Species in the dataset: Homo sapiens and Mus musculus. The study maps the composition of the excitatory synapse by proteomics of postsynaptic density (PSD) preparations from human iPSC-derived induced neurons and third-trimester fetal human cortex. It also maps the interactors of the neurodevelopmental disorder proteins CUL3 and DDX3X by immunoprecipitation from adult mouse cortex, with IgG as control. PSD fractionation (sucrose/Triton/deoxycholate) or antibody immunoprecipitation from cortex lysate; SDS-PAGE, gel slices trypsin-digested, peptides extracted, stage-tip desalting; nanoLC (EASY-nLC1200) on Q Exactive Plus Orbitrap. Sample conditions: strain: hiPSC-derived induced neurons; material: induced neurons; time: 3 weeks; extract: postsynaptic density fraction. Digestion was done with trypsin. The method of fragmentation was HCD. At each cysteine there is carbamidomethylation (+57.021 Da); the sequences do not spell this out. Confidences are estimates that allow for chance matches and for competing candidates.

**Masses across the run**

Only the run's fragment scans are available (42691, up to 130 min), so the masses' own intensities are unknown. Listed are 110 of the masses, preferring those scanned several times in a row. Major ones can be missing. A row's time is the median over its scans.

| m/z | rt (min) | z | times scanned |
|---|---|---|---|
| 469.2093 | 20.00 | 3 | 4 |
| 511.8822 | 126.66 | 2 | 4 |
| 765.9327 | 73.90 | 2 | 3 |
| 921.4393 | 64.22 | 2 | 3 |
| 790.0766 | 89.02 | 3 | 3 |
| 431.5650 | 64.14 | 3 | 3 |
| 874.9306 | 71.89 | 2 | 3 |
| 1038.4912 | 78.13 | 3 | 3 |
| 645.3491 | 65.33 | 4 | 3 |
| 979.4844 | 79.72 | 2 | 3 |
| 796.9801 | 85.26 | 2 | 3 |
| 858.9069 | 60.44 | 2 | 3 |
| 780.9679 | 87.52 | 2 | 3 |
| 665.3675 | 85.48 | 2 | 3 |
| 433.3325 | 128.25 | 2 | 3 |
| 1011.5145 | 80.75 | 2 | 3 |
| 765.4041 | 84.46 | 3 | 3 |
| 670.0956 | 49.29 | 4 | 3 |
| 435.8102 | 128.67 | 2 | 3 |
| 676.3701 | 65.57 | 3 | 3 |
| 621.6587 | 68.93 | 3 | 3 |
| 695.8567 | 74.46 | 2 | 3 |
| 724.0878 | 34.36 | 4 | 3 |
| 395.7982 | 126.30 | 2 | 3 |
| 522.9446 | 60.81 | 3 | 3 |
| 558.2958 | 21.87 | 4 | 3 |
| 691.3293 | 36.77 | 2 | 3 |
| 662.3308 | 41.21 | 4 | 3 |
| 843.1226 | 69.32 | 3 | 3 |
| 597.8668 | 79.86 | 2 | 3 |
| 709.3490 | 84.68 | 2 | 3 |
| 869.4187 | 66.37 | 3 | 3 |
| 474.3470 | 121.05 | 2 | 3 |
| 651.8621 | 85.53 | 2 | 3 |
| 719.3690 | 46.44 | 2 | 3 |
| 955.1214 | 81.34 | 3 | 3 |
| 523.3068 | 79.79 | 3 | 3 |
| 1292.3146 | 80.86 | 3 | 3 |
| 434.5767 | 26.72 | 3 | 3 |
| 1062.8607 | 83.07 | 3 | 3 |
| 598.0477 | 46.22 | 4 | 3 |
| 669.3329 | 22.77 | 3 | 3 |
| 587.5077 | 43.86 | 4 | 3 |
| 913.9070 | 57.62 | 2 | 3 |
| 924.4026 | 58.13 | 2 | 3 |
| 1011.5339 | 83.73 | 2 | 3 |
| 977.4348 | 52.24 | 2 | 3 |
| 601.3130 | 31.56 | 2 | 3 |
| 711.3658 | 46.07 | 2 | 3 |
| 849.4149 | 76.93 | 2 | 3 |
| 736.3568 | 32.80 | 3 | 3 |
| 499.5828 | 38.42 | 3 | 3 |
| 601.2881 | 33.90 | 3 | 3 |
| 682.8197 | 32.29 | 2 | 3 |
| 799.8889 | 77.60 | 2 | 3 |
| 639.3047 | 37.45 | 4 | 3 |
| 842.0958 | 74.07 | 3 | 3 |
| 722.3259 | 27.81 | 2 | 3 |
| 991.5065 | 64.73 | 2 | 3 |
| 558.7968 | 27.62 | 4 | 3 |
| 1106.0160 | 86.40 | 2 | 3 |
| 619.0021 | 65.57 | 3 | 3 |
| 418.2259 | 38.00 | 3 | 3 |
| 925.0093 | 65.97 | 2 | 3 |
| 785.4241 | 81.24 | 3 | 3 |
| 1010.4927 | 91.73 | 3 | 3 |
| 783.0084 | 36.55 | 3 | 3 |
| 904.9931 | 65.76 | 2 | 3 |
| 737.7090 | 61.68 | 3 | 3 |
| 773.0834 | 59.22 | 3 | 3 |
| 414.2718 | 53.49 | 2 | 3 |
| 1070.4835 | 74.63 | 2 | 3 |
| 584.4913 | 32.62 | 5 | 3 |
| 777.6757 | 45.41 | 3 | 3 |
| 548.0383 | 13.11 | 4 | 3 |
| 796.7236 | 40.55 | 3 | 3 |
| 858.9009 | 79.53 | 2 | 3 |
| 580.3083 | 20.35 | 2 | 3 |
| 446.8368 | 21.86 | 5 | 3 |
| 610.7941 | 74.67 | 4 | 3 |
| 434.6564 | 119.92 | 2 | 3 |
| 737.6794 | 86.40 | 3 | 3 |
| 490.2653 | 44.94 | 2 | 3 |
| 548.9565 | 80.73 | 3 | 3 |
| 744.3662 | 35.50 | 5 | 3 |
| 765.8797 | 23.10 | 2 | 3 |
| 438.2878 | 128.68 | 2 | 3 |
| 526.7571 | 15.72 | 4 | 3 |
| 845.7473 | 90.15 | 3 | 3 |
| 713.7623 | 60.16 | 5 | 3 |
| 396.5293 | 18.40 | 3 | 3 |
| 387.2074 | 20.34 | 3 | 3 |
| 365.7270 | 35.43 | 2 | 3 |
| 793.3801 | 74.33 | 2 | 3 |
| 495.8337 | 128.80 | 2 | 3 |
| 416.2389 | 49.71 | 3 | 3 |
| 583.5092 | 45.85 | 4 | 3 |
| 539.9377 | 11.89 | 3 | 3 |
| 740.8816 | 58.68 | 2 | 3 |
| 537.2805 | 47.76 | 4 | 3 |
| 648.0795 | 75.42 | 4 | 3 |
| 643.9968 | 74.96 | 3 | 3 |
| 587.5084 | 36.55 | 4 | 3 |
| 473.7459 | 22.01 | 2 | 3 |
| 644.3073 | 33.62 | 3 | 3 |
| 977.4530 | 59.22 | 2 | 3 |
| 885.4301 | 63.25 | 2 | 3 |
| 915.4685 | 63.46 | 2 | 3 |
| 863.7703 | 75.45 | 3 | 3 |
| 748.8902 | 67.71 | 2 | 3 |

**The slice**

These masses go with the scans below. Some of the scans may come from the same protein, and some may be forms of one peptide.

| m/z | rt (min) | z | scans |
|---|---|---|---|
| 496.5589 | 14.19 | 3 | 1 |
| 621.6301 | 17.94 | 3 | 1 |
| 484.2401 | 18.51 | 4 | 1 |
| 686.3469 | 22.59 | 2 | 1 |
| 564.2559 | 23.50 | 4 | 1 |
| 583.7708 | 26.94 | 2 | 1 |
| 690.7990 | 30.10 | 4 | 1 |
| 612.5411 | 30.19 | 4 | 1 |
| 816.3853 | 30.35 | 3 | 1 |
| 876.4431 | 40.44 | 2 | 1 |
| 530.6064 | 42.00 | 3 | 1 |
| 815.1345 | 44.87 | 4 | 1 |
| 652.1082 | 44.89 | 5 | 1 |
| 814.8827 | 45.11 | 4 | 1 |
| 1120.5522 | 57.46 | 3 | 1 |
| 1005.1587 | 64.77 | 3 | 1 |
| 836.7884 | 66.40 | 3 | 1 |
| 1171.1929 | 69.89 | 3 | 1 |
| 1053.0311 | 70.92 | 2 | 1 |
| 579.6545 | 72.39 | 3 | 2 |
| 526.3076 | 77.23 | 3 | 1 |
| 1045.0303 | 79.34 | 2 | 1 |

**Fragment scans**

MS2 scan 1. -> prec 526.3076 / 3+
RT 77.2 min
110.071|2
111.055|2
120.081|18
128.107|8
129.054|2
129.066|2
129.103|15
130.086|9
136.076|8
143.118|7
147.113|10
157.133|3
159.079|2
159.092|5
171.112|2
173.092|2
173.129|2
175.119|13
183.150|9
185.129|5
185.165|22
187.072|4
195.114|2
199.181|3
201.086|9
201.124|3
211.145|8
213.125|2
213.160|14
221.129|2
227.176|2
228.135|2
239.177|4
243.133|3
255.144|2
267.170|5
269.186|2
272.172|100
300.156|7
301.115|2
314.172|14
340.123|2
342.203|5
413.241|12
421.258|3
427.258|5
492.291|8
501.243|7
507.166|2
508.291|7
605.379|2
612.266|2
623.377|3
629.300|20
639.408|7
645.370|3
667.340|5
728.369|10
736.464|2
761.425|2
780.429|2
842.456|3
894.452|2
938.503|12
Annotated peaks: 175.119 [y1 +R], 272.172 [y2 +P], 501.243 [y4 +ND], 629.300 [y5 +Q], 728.369 [y6 +V], 938.503 [y8 +PL], 213.160 [b2 +VL], 342.203 [b3 +E], 413.241 [b4 +A], 639.408 [b6 +IL], 736.464 [b7 +P], 255.144 [y2-NH3], 185.165 [a2], 157.133 [AI-CO internal], 173.092 [EA-CO internal], 183.150 [LP-CO internal], 185.129 [AI internal], 199.181 [IL-CO internal], 201.086 [EA internal], 211.145 [LP internal], 227.176 [IL internal], 228.135 [VQ internal], 243.133 [LE internal], 314.172 [LEA internal], 427.258 [LEAI internal], 667.340 [PLVQND internal]
Putative peptide: VLEAILPLVQNDPR (very strong)
Source protein: Rap guanine nucleotide exchange factor 1 (RAPGEF1, Q13905)

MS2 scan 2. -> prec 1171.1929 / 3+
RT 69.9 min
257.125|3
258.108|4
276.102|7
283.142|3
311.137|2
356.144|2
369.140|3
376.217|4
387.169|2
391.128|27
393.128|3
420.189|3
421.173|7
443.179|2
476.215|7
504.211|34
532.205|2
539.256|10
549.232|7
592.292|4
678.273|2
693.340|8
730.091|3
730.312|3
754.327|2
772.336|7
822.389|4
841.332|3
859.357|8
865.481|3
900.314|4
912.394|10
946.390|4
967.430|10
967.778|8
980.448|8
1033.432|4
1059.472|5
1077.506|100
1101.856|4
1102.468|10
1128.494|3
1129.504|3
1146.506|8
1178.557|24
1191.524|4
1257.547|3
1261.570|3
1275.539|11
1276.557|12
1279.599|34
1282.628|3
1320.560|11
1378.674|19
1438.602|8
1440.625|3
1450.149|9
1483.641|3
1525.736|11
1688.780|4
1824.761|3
Annotated peaks: 376.217 [y3 +TQK], 592.292 [y5 +SE], 693.340 [y6 +T], 822.389 [y7 +E], 980.448 [y9 +GT], 1077.506 [y10 +P], 539.256 [y10²⁺], 1178.557 [y11 +T], 1279.599 [y12 +T], 1378.674 [y13 +V], 1525.736 [y14 +F], 1688.780 [y15 +Y], 276.102 [b2 +M(+15.99)Q], 391.128 [b3 +D], 504.211 [b4 +L], 730.312 [b6 +PE], 859.357 [b7 +E], 946.390 [b8 +S], 1033.432 [b9 +S], 1146.506 [b10 +L], 1275.539 [b11 +E], 1438.602 [b12 +Y], 1261.570 [y12-H2O], 841.332 [b7-H2O], 1128.494 [b10-H2O], 1257.547 [b11-H2O], 476.215 [a4], 257.125 [QQ internal], 258.108 [QE internal], 283.142 [YF-CO internal], 311.137 [YF internal], 356.144 [PEE internal], 420.189 [YQQ internal], 421.173 [EYQ internal], 443.179 [PEES internal], 549.232 [EYQQ internal], 1129.504 [b10-H2O M+1]
Putative peptide: M(+15.99)QDLPEESSLEYQQEYFVTTPGTETSETQK (very strong)
Source protein: Ankyrin-2 (ANK2, Q01484)

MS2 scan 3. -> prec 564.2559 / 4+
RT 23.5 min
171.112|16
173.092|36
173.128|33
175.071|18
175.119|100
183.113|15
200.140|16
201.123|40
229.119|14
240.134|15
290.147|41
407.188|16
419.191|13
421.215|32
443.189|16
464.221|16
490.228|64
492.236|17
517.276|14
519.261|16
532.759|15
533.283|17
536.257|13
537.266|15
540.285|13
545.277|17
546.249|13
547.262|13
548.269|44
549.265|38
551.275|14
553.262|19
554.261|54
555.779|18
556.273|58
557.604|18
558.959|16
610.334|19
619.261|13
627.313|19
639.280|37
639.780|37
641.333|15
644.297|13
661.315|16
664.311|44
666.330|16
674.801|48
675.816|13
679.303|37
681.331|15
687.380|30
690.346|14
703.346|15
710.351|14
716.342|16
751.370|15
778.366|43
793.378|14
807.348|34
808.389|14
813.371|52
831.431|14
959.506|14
Annotated peaks: 175.119 [y1 +R], 290.147 [y2 +D], 419.191 [y3 +E], 490.228 [y4 +A], 619.261 [y5 +E], 807.348 [y7 +ST], 639.280 [b11²⁺], 674.801 [b12²⁺ +A], 175.071 [a2], 639.780 [b11²⁺ M+1]
Putative peptide: DSESHLAEDRHAVSTEAEDR (strong)
Source protein: Ankyrin-2 (ANK2, Q01484)

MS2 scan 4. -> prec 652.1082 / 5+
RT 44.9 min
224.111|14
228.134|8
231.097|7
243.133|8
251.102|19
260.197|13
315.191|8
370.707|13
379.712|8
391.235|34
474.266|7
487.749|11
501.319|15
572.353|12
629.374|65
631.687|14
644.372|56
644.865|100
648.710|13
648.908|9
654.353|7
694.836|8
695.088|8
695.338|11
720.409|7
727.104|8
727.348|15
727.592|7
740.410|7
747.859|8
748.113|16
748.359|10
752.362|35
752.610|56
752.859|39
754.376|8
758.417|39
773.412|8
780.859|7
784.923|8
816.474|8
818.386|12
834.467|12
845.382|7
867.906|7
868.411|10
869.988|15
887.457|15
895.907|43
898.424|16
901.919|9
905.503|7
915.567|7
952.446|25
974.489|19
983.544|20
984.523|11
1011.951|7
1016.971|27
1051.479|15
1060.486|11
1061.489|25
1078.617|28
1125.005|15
Annotated peaks: 501.319 [y4], 572.353 [y5 +A], 629.374 [y6 +G], 315.191 [y6²⁺], 758.417 [y7 +E], 379.712 [y7²⁺], 887.457 [y8 +E], 974.489 [y9 +S], 487.749 [y9²⁺], 251.102 [b2 +SY], 740.410 [y7-H2O], 370.707 [y7-H2O²⁺], 1011.951 [b17-H2O²⁺]
Putative peptide: SYTETETESRERAEELELESEEGATRPK (strong)
Source protein: Ankyrin-2 (ANK2, Q01484)

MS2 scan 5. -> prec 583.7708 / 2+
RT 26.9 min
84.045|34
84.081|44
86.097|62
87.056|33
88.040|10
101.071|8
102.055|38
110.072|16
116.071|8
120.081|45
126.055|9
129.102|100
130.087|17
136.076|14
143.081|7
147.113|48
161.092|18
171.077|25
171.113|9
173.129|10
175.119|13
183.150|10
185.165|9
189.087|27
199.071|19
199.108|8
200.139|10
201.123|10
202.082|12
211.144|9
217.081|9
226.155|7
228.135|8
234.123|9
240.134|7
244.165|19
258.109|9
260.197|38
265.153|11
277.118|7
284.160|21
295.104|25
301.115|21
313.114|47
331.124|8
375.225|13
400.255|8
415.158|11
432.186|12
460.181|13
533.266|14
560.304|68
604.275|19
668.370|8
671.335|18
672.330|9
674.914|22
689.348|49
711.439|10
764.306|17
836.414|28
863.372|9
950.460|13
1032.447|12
Annotated peaks: 147.113 [y1 +K], 260.197 [y2 +I], 375.225 [y3 +D], 560.304 [y5 +GQ], 689.348 [y6 +E], 836.414 [y7 +F], 950.460 [y8 +N], 217.081 [b2 +ES], 331.124 [b3 +N], 129.102 [y1-H2O], 130.087 [y1-NH3], 671.335 [y6-H2O], 199.071 [b2-H2O], 313.114 [b3-H2O], 460.181 [b4-H2O], 102.055 [a1], 189.087 [a2], 202.082 [SN internal], 277.118 [FE internal], 301.115 [GQD internal], 84.045 [Imm-E-H2O], 84.081 [Imm-K-NH3], 86.097 [Imm-L/I], 87.056 [Imm-N], 88.040 [Imm-D], 101.071 [Imm-Q], 120.081 [Imm-F]
Putative peptide: ESNFEGQDIK (very strong)
Source protein: Ankyrin-2 (ANK2, Q01484)

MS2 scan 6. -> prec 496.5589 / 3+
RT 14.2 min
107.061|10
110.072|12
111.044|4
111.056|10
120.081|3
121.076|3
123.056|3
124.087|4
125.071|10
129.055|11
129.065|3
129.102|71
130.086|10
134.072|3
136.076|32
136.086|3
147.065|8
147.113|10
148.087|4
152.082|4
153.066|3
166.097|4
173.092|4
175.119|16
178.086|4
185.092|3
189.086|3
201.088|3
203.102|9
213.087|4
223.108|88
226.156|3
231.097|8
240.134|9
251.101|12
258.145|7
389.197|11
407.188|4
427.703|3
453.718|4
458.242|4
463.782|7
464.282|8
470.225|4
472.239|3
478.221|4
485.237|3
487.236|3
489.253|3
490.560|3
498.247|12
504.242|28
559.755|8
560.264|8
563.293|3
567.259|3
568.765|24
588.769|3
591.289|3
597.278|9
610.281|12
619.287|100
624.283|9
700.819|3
Annotated peaks: 175.119 [y1 +R], 389.197 [y6²⁺], 453.718 [y7²⁺ +E], 504.242 [y8²⁺ +T], 568.765 [y9²⁺ +E], 619.287 [y10²⁺ +T], 700.819 [y11²⁺ +Y], 251.101 [b2 +SY], 559.755 [y9-H2O²⁺], 610.281 [y10-H2O²⁺], 223.108 [a2], 490.560 [precursor-H2O³⁺], 203.102 [TE-CO internal], 213.087 [TE-H2O internal], 231.097 [TE internal], 136.076 [Imm-Y]
Putative peptide: SYTETETESRER (very strong)
Source protein: Ankyrin-2 (ANK2, Q01484)

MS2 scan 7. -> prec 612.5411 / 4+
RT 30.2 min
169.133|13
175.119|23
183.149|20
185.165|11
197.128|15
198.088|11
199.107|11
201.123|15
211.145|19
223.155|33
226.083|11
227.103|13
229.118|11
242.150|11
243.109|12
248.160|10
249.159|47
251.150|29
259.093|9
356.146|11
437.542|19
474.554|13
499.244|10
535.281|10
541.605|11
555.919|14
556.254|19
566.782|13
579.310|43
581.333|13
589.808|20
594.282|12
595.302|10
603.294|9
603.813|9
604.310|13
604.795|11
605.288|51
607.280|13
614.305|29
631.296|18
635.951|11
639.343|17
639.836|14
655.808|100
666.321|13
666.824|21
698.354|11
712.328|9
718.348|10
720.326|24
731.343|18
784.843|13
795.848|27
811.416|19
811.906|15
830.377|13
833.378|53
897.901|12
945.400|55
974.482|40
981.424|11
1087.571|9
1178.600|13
Annotated peaks: 175.119 [y1 +R], 499.244 [y8²⁺], 607.280 [y10²⁺ +SE], 655.808 [y11²⁺ +P], 437.542 [y11³⁺], 720.326 [y12²⁺ +E], 784.843 [y13²⁺ +E], 833.378 [y14²⁺ +P], 555.919 [y14³⁺], 897.901 [y15²⁺ +E], 356.146 [EPE internal], 581.333 [PIIQE internal], 556.254 [y14³⁺ M+1]
Putative peptide: GGSPIIQEPEEPSEHREESSPR (strong)
Source protein: Ankyrin-2 (ANK2, Q01484)

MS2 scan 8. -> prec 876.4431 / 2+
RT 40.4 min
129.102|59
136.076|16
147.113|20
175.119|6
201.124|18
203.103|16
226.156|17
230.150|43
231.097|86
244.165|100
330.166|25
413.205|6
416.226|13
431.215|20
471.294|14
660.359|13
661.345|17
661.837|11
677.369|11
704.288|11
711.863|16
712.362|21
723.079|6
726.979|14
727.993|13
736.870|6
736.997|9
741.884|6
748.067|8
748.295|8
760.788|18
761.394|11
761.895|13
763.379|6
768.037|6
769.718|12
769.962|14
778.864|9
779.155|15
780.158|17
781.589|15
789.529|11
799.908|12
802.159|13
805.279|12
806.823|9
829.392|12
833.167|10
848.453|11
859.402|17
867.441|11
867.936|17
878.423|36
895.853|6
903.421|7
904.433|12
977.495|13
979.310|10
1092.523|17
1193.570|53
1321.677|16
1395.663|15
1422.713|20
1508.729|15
Annotated peaks: 147.113 [y1 +K], 244.165 [y2 +P], 471.294 [y4 +NL], 848.453 [y7 +TFE], 977.495 [y8 +E], 1092.523 [y9 +D], 1193.570 [y10 +T], 1321.677 [y11 +K], 1422.713 [y12 +T], 711.863 [y12²⁺], 761.394 [y13²⁺ +V], 231.097 [b2 +TE], 330.166 [b3 +V], 431.215 [b4 +T], 660.359 [b6 +KT], 904.433 [b8 +DE], 1508.729 [b13], 129.102 [y1-H2O], 226.156 [y2-H2O], 413.205 [b4-H2O], 203.103 [a2], 867.441 [precursor-H2O²⁺], 867.936 [precursor-NH3²⁺], 201.124 [VT internal], 230.150 [TK internal], 712.362 [y12²⁺ M+1], 761.895 [y13²⁺ M+1]
Putative peptide: TEVTKTDETFENLPK (very strong)
Source protein: Ankyrin-2 (ANK2, Q01484)

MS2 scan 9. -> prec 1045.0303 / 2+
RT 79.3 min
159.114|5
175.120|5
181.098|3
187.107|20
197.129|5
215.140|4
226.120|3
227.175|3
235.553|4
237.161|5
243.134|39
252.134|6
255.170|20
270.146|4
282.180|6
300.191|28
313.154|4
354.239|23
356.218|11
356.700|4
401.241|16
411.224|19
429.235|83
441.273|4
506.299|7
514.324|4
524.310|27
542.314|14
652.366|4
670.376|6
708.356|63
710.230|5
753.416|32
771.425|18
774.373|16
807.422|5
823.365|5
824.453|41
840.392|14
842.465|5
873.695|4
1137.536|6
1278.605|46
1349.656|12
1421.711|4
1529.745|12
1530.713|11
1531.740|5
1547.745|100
Annotated peaks: 708.356 [y6], 807.422 [y7 +V], 1278.605 [y11], 1547.745 [y14 +PTA], 774.373 [y14²⁺], 187.107 [b2 +SV], 300.191 [b3 +I], 429.235 [b4 +E], 542.314 [b5 +I], 1529.745 [y14-H2O], 1530.713 [y14-NH3], 282.180 [b3-H2O], 411.224 [b4-H2O], 524.310 [b5-H2O], 159.114 [a2], 401.241 [a4], 514.324 [a5], 197.129 [VP internal], 215.140 [IE-CO internal], 243.134 [IE internal], 252.134 [PTA-H2O internal], 270.146 [PTA internal], 356.218 [IEI internal]
Putative peptide: SVIEIPTAPMENVPFTESK (strong)
Source protein: Ankyrin-2 (ANK2, Q01484)

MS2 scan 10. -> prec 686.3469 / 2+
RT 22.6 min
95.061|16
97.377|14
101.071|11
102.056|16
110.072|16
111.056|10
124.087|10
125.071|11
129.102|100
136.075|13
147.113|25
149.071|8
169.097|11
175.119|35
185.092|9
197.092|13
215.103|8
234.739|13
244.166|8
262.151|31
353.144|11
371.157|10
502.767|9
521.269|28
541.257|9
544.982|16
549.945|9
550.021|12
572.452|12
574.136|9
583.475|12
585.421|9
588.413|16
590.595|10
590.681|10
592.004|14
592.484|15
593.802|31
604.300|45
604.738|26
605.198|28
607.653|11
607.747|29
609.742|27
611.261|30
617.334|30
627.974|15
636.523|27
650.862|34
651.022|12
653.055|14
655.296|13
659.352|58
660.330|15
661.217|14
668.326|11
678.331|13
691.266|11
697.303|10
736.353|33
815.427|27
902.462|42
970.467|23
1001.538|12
Annotated peaks: 175.119 [y1 +R], 262.151 [y2 +S], 659.352 [y6], 815.427 [y8 +GV], 902.462 [y9 +S], 1001.538 [y10 +V], 371.157 [b4], 353.144 [b4-H2O], 185.092 [a2]
Putative peptide: DPSAVSGVPGKDSR (strong)
Source protein: Rap guanine nucleotide exchange factor 1 (RAPGEF1, Q13905)

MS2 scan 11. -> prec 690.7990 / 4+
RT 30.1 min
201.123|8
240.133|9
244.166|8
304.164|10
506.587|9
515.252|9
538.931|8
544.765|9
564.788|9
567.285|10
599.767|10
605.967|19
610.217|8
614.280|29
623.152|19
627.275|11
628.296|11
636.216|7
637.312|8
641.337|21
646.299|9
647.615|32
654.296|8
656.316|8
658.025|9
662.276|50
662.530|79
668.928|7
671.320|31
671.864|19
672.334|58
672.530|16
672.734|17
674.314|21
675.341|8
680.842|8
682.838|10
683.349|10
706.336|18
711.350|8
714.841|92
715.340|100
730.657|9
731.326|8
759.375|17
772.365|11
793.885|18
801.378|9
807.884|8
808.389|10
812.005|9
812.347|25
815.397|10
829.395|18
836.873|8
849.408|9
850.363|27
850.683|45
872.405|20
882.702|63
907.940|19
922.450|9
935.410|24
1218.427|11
Annotated peaks: 304.164 [y2 +ER], 544.765 [y8²⁺], 714.841 [y11²⁺ +PQD], 772.365 [y12²⁺ +D], 836.873 [y13²⁺ +E], 872.405 [y14²⁺ +A], 730.657 [y18³⁺], 812.005 [y20³⁺ +EN(+0.98)], 850.363 [y21³⁺ +D], 882.702 [y22³⁺ +P], 706.336 [y11-NH3²⁺], 715.340 [y11²⁺ M+1]
Putative peptide: IPDEN(+0.98)GHDHAEDPQDEQERIEER isolated at M+1 (strong)
Source protein: Ankyrin-2 (ANK2, Q01484)

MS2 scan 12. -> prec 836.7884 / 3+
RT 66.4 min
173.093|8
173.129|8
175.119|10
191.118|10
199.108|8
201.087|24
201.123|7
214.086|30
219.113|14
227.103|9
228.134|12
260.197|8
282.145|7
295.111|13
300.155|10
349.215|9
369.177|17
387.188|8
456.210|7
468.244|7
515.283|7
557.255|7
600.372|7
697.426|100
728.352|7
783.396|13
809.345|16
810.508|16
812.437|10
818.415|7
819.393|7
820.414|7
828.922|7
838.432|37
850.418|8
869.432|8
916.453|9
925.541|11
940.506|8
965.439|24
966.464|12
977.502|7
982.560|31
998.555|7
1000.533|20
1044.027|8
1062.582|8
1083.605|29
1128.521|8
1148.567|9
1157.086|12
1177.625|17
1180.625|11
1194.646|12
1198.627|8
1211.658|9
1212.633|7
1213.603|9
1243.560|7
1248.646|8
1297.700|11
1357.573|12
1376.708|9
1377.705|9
Annotated peaks: 600.372 [y6], 697.426 [y7 +P], 349.215 [y7²⁺], 810.508 [y8 +I], 925.541 [y9 +D], 982.560 [y10 +G], 1083.605 [y11 +T], 1211.658 [y12 +Q], 201.087 [b2 +EA], 300.155 [b3 +V], 387.188 [b4 +S], 1000.533 [b10], 1198.627 [b12 +PT], 1297.700 [b13 +V], 1194.646 [y12-NH3], 282.145 [b3-H2O], 369.177 [b4-H2O], 468.244 [b5-H2O], 869.432 [b9-H2O], 1180.625 [b12-H2O], 173.093 [a2], 173.129 [TV-CO internal], 199.108 [PT internal], 201.123 [TV internal], 228.134 [VQ internal]
Putative peptide: EAVSVGTKDLPTVQTGDIPPLSGVK (very strong)
Source protein: Ankyrin-2 (ANK2, Q01484)

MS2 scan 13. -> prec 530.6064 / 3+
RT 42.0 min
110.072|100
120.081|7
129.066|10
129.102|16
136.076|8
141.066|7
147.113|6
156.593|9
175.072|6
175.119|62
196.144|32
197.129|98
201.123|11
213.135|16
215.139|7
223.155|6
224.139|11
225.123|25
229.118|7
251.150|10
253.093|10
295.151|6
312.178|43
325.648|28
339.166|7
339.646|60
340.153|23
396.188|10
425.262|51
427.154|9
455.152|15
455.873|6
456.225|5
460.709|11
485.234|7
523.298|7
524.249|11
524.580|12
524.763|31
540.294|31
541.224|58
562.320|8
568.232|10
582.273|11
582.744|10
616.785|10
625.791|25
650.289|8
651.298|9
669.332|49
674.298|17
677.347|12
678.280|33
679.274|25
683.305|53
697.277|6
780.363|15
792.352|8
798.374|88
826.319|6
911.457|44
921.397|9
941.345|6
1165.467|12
Annotated peaks: 147.113 [y1 +K], 562.320 [y5], 677.347 [y6 +D], 229.118 [b2 +VE], 485.234 [b4 +QQ], 129.102 [y1-H2O], 339.166 [b3-H2O], 340.153 [b3-NH3], 201.123 [a2]
Putative peptide: VEQQLSDLDTSVQK (strong)
Source protein: Ankyrin-2 (ANK2, Q01484)

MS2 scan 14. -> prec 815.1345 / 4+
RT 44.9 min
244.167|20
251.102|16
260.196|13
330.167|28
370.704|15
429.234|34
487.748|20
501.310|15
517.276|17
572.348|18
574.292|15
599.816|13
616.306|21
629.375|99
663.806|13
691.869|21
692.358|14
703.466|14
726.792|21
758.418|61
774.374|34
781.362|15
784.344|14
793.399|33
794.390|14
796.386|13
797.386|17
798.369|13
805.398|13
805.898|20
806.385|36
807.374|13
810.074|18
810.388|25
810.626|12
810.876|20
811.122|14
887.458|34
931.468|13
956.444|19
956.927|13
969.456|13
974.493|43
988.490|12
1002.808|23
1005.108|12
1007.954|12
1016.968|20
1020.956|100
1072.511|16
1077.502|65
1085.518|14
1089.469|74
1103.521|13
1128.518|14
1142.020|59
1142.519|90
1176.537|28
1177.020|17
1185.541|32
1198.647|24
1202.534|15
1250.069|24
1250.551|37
Annotated peaks: 244.167 [y2 +PK], 501.310 [y4 +TR], 572.348 [y5 +A], 629.375 [y6 +G], 758.418 [y7 +E], 887.458 [y8 +E], 974.493 [y9 +S], 487.748 [y9²⁺], 1103.521 [y10 +E], 794.390 [y14²⁺], 1002.808 [y26³⁺], 251.102 [b2 +SY], 956.444 [b16²⁺], 1020.956 [b17²⁺ +E], 1077.502 [b18²⁺ +L], 1142.020 [b19²⁺ +E], 1185.541 [b20²⁺ +S], 1250.069 [b21²⁺ +E], 1005.108 [b26³⁺], 370.704 [y7-H2O²⁺], 1085.518 [y10-H2O], 599.816 [y11-H2O²⁺], 1176.537 [b20-H2O²⁺], 1177.020 [b20-NH3²⁺], 810.388 [precursor-H2O⁴⁺], 810.626 [precursor-NH3⁴⁺], 330.167 [LES internal], 810.876 [precursor-NH3⁴⁺ M+1], 811.122 [precursor-NH3⁴⁺ M+2], 1142.519 [b19²⁺ M+1]
Putative peptide: SYTETETESRERAEELELESEEGATRPK isolated at M+1 (strong)
Source protein: Ankyrin-2 (ANK2, Q01484)

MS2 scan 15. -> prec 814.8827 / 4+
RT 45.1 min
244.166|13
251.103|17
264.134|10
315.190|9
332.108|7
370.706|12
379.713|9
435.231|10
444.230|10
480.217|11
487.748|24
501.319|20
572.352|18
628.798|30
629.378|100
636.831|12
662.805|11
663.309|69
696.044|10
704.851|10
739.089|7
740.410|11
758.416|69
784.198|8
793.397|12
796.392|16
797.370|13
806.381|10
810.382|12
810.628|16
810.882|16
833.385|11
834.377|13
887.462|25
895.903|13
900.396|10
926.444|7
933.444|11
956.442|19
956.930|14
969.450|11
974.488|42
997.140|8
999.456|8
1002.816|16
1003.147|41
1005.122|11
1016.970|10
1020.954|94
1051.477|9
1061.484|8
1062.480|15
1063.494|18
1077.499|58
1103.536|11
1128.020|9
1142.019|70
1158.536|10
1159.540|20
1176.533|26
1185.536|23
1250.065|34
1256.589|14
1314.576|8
The same neutral mass as scan 4, at another charge and at about the same time. The peaks in common include that scan's y5, y6, y6²⁺, y7, y7²⁺, y8, y9 and y9²⁺.
Annotated peaks: 244.166 [y2 +PK], 501.319 [y4 +TR], 572.352 [y5 +A], 629.378 [y6 +G], 315.190 [y6²⁺], 758.416 [y7 +E], 379.713 [y7²⁺], 887.462 [y8 +E], 444.230 [y8²⁺], 974.488 [y9 +S], 487.748 [y9²⁺], 1103.536 [y10 +E], 1002.816 [y26³⁺], 251.103 [b2 +SY], 956.442 [b16²⁺], 1020.954 [b17²⁺ +E], 1077.499 [b18²⁺ +L], 1142.019 [b19²⁺ +E], 1185.536 [b20²⁺ +S], 1250.065 [b21²⁺ +E], 1314.576 [b22²⁺ +E], 1005.122 [b26³⁺], 740.410 [y7-H2O], 370.706 [y7-H2O²⁺], 435.231 [y8-H2O²⁺], 1176.533 [b20-H2O²⁺], 810.382 [precursor-H2O⁴⁺], 810.628 [precursor-NH3⁴⁺], 810.882 [precursor-NH3⁴⁺ M+1], 1003.147 [y26³⁺ M+1]
Putative peptide: SYTETETESRERAEELELESEEGATRPK (strong)
Source protein: Ankyrin-2 (ANK2, Q01484)

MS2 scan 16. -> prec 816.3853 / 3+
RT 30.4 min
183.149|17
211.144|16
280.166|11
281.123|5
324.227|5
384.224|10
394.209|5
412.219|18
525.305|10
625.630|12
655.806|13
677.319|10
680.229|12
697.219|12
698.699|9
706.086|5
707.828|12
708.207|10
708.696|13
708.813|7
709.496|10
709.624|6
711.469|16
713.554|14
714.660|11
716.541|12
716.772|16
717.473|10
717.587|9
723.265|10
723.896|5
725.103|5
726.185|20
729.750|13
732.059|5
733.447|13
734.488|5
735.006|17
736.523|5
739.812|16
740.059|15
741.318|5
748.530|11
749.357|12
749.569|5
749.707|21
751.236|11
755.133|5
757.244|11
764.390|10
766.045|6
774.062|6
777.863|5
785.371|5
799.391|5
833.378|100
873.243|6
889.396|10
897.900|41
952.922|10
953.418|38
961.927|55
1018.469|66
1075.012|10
The same neutral mass as scan 7, at another charge and at about the same time. Recurring here: that scan's y11²⁺, y14²⁺ and y15²⁺.
Annotated peaks: 655.806 [y11²⁺], 833.378 [y14²⁺ +PEE], 897.900 [y15²⁺ +E], 961.927 [y16²⁺ +Q], 1018.469 [y17²⁺ +I], 1075.012 [y18²⁺ +I], 749.357 [y19³⁺ +P], 412.219 [b5], 525.305 [b6 +I], 952.922 [y16-H2O²⁺], 953.418 [y16-NH3²⁺], 281.123 [b4-H2O], 394.209 [b5-H2O], 764.390 [b8-H2O], 384.224 [a5], 183.149 [PI-CO internal], 211.144 [PI internal], 324.227 [PII internal]
Putative peptide: GGSPIIQEPEEPSEHREESSPR (strong)
Source protein: Ankyrin-2 (ANK2, Q01484)

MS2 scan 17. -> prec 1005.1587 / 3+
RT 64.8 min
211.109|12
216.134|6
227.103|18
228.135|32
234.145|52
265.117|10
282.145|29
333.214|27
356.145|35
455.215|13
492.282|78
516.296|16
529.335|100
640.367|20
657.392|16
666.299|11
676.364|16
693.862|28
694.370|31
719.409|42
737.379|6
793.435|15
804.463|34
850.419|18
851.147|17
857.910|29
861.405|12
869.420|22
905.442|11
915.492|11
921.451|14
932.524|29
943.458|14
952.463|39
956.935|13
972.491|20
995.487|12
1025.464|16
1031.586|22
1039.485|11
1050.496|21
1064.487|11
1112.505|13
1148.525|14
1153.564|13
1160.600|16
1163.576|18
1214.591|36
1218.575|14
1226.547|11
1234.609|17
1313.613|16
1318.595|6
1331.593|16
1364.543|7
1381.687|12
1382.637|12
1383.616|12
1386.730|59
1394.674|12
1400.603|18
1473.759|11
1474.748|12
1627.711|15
Annotated peaks: 234.145 [y2 +SK], 333.214 [y3 +V], 529.335 [y5 +PV], 657.392 [y6 +Q], 804.463 [y7 +F], 932.524 [y8 +Q], 1031.586 [y9 +V], 516.296 [y9²⁺], 1386.730 [y12 +PEE], 693.862 [y12²⁺], 1473.759 [y13 +S], 737.379 [y13²⁺], 228.135 [b2 +VQ], 719.409 [b7], 1627.711 [b16], 216.134 [y2-H2O], 640.367 [y6-NH3], 915.492 [y8-NH3], 211.109 [b2-NH3], 282.145 [PPS internal], 356.145 [PEE internal], 455.215 [PEEV internal], 492.282 [PPSPL internal], 694.370 [y12²⁺ M+1]
Putative peptide: VQPPSPLPSSM(+15.99)DSNSSPEEVQFQPVVSK (strong)
Source protein: Ankyrin-2 (ANK2, Q01484)

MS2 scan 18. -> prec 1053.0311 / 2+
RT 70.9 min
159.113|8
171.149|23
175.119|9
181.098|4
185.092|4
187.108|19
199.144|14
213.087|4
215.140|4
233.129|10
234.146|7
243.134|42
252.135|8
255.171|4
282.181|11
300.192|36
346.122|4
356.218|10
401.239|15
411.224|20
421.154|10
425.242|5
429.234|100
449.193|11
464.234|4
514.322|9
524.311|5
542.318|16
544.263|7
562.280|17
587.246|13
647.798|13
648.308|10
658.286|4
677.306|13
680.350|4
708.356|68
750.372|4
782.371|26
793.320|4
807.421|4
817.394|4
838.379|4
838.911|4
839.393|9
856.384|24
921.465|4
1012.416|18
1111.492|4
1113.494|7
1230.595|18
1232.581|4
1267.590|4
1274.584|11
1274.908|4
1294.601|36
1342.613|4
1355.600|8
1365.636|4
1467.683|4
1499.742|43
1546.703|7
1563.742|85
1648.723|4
Against scan 9, the neutral mass is about 16.00 Da heavier. The peaks in common include that scan's b2, b3, b4, b5, y6 and y7. Moved by the same mass, divided by the ion's charge: scan 9's y11 to 1294.601, y14 to 1563.742, y14²⁺ to 782.371.
Annotated peaks: 234.146 [y2 +SK], 464.234 [y4 +TE], 708.356 [y6 +PF], 807.421 [y7 +V], 921.465 [y8 +N], 1294.601 [y11 +PM(+15.99)E], 647.798 [y11²⁺], 1365.636 [y12 +A], 1563.742 [y14 +PT], 782.371 [y14²⁺], 838.911 [y15²⁺ +I], 187.108 [b2 +SV], 300.192 [b3 +I], 429.234 [b4 +E], 542.318 [b5 +I], 1230.595 [y11-CH4SO], 1499.742 [y14-CH4SO], 1546.703 [y14-NH3], 750.372 [y14-CH4SO²⁺], 282.181 [b3-H2O], 411.224 [b4-H2O], 524.311 [b5-H2O], 159.113 [a2], 401.239 [a4], 514.322 [a5], 215.140 [IE-CO internal], 243.134 [IE internal], 356.218 [IEI internal], 587.246 [PM(+15.99)ENV internal]
Putative peptide: SVIEIPTAPM(+15.99)ENVPFTESK (very strong)
Source protein: Ankyrin-2 (ANK2, Q01484)

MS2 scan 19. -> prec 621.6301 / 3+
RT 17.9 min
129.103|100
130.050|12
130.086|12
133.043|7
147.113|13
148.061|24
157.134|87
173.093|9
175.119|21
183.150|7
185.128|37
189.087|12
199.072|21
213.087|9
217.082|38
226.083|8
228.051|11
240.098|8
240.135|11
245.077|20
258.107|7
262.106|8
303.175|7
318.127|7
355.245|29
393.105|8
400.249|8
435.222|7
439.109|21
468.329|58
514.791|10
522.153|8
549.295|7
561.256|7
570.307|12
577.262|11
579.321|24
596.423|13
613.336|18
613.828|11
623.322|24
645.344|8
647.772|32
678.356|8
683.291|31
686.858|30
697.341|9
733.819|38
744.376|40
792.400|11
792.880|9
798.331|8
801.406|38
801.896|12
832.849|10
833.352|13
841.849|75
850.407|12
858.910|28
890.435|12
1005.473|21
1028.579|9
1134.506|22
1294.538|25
Annotated peaks: 148.061 [y1 +E], 262.106 [y2 +N], 355.245 [b3 +RVV], 468.329 [b4 +L], 596.423 [b5 +K], 1028.579 [b9], 514.791 [b9²⁺], 686.858 [b12²⁺ +QSE], 744.376 [b13²⁺ +D], 801.406 [b14²⁺ +N], 130.050 [y1-H2O], 245.077 [y2-NH3], 570.307 [b10-NH3²⁺], 613.336 [b11-H2O²⁺], 613.828 [b11-NH3²⁺], 678.356 [b12-NH3²⁺], 792.400 [b14-H2O²⁺], 792.880 [b14-NH3²⁺]
Putative peptide: RVVLKSDTEQSEDNNE (very strong)
Source protein: Ankyrin-2 (ANK2, Q01484)

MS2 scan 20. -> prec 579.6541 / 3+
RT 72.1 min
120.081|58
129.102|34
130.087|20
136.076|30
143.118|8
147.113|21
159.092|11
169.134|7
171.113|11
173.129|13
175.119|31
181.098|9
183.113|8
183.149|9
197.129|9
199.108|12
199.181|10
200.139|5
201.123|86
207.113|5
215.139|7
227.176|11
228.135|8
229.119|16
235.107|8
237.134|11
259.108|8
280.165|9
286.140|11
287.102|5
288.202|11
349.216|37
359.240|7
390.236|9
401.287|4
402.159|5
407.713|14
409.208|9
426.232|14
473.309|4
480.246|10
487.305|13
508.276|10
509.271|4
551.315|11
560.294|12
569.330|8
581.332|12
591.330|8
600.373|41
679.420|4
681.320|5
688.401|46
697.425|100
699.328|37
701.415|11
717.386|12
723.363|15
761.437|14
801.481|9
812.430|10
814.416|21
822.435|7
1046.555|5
Relative to scan 12, this peptide measures about 771.40 Da lighter. Recurring here: scan 12's y6, y7 and y7²⁺.
Annotated peaks: 147.113 [y1 +K], 390.236 [y4 +SGV], 600.373 [y6 +PL], 697.425 [y7 +P], 349.216 [y7²⁺], 229.119 [b2 +DL], 129.102 [y1-H2O], 130.087 [y1-NH3], 679.420 [y7-H2O], 409.208 [b4-H2O], 508.276 [b5-H2O], 201.123 [a2], 286.140 [GDI internal]
Putative peptide: DLPTVQTGDIPPLSGVK (strong)
Source protein: Ankyrin-2 (ANK2, Q01484)

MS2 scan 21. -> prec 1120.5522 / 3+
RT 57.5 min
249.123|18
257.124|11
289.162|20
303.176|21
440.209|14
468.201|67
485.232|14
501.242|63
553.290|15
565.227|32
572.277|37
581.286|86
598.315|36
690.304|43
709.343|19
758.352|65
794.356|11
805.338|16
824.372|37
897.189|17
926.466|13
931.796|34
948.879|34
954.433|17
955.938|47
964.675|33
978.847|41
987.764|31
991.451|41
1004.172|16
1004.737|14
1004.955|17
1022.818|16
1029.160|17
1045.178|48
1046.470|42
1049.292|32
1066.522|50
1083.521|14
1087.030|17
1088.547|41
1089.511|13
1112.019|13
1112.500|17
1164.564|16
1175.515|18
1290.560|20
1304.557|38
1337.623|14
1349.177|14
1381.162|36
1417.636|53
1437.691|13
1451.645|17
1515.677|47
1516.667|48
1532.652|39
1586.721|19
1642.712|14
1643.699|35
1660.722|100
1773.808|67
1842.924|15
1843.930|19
Annotated peaks: 289.162 [y2 +NR], 501.242 [y4 +PD], 572.277 [y5 +A], 1290.560 [y12], 1515.677 [y14 +PQ], 758.352 [y14²⁺], 1586.721 [y15 +A], 485.232 [b4], 598.315 [b5 +L], 1842.924 [b17], 926.466 [y9-CH4SO], 468.201 [b4-NH3], 581.286 [b5-NH3], 1112.500 [b10-NH3], 1843.930 [b17 M+1]
Putative peptide: VEQQLSDLDTSVQKTVAPQGQDM(+15.99)ASIAPDNR isolated at M+2 (weak) / VEQQLSDLDTSVQ(+0.98)KTVAPQGQDM(+15.99)ASIAPDNR isolated at M+1 (weak)
Either deamidation, or the instrument picked a heavier isotope.
Source protein: Ankyrin-2 (ANK2, Q01484)

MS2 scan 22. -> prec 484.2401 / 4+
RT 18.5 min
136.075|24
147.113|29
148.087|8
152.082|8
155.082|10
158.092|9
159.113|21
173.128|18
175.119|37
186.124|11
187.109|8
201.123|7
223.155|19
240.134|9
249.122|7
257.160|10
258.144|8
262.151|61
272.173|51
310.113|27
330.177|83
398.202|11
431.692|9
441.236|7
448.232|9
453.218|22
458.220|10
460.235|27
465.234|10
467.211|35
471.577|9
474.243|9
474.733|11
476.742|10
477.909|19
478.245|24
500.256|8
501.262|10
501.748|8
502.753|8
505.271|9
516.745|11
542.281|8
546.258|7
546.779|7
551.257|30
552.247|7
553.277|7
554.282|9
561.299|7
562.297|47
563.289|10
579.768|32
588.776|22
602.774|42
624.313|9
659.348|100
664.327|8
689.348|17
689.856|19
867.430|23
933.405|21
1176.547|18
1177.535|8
Compared with scan 10, the neutral mass is about 562.25 Da heavier. The peaks in common include that scan's y1, y2 and y6. Moved by the same mass: scan 10's b4 to 933.405 (b9 here).
Annotated peaks: 175.119 [y1 +R], 262.151 [y2 +S], 505.271 [y4 +KD], 562.297 [y5 +G], 659.348 [y6 +P], 330.177 [y6²⁺], 542.281 [y16³⁺], 310.113 [b3 +DGH], 431.692 [b8²⁺], 933.405 [b9 +A], 467.211 [b9²⁺], 516.745 [b10²⁺ +V], 1176.547 [b12 +SG], 588.776 [b12²⁺], 458.220 [b14³⁺ +VP], 158.092 [y1-NH3], 551.257 [b11-H2O²⁺], 579.768 [b12-H2O²⁺], 155.082 [PG internal], 159.113 [VS-CO internal], 186.124 [GK internal], 187.109 [VS internal], 240.134 [SAV-H2O internal], 258.144 [SAV internal], 398.202 [PGKD internal], 624.313 [PRDPSA internal]
Putative peptide: DGHPRDPSAVSGVPGKDSR (strong)
Source protein: Rap guanine nucleotide exchange factor 1 (RAPGEF1, Q13905)

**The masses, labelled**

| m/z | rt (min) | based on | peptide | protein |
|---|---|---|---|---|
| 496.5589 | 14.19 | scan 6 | SYTETETESRER | ANK2 |
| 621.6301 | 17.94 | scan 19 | RVVLKSDTEQSEDNNE | ANK2 |
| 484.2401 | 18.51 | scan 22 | DGHPRDPSAVSGVPGKDSR | RAPGEF1 |
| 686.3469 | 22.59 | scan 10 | DPSAVSGVPGKDSR | RAPGEF1 |
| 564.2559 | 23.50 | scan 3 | DSESHLAEDRHAVSTEAEDR | ANK2 |
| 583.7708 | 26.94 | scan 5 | ESNFEGQDIK | ANK2 |
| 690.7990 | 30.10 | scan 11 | IPDEN(+0.98)GHDHAEDPQDEQERIEER isolated at M+1 | ANK2 |
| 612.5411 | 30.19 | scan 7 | GGSPIIQEPEEPSEHREESSPR | ANK2 |
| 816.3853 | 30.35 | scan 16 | GGSPIIQEPEEPSEHREESSPR | ANK2 |
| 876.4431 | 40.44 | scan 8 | TEVTKTDETFENLPK | ANK2 |
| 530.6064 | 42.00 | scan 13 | VEQQLSDLDTSVQK | ANK2 |
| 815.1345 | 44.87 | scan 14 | SYTETETESRERAEELELESEEGATRPK isolated at M+1 | ANK2 |
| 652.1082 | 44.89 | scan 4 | SYTETETESRERAEELELESEEGATRPK | ANK2 |
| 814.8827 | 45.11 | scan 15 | SYTETETESRERAEELELESEEGATRPK | ANK2 |
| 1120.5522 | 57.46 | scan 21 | VEQQLSDLDTSVQKTVAPQGQDM(+15.99)ASIAPDNR isolated at M+2 (uncertain) | ANK2 |
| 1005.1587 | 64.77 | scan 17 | VQPPSPLPSSM(+15.99)DSNSSPEEVQFQPVVSK | ANK2 |
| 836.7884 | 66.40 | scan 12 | EAVSVGTKDLPTVQTGDIPPLSGVK | ANK2 |
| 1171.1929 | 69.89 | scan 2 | M(+15.99)QDLPEESSLEYQQEYFVTTPGTETSETQK | ANK2 |
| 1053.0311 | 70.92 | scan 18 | SVIEIPTAPM(+15.99)ENVPFTESK | ANK2 |
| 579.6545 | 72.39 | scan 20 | DLPTVQTGDIPPLSGVK | ANK2 |
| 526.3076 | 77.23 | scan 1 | VLEAILPLVQNDPR | RAPGEF1 |
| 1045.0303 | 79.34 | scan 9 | SVIEIPTAPMENVPFTESK | ANK2 |

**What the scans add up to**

- Scans 1, 10 and 22: 3 peptides of Rap guanine nucleotide exchange factor 1 (RAPGEF1, Q13905). These scans cover residues 131-144 and 625-643 of its 1077 residues.
- Scans 2, 3, 4, 5, 6, 7, 8, 9, 11, 12, 13, 14, 15, 16, 17, 18, 19, 20 and 21: 15 peptides of Ankyrin-2 (ANK2, Q01484). These scans cover residues 2689-2716, 2738-2757, 2874-2888, 2985-2994, 3216-3240, 3283-3301, 3357-3387, 3409-3436, 3550-3572, 3757-3786, 3821-3842 and 3942-3957 of its 3957 residues.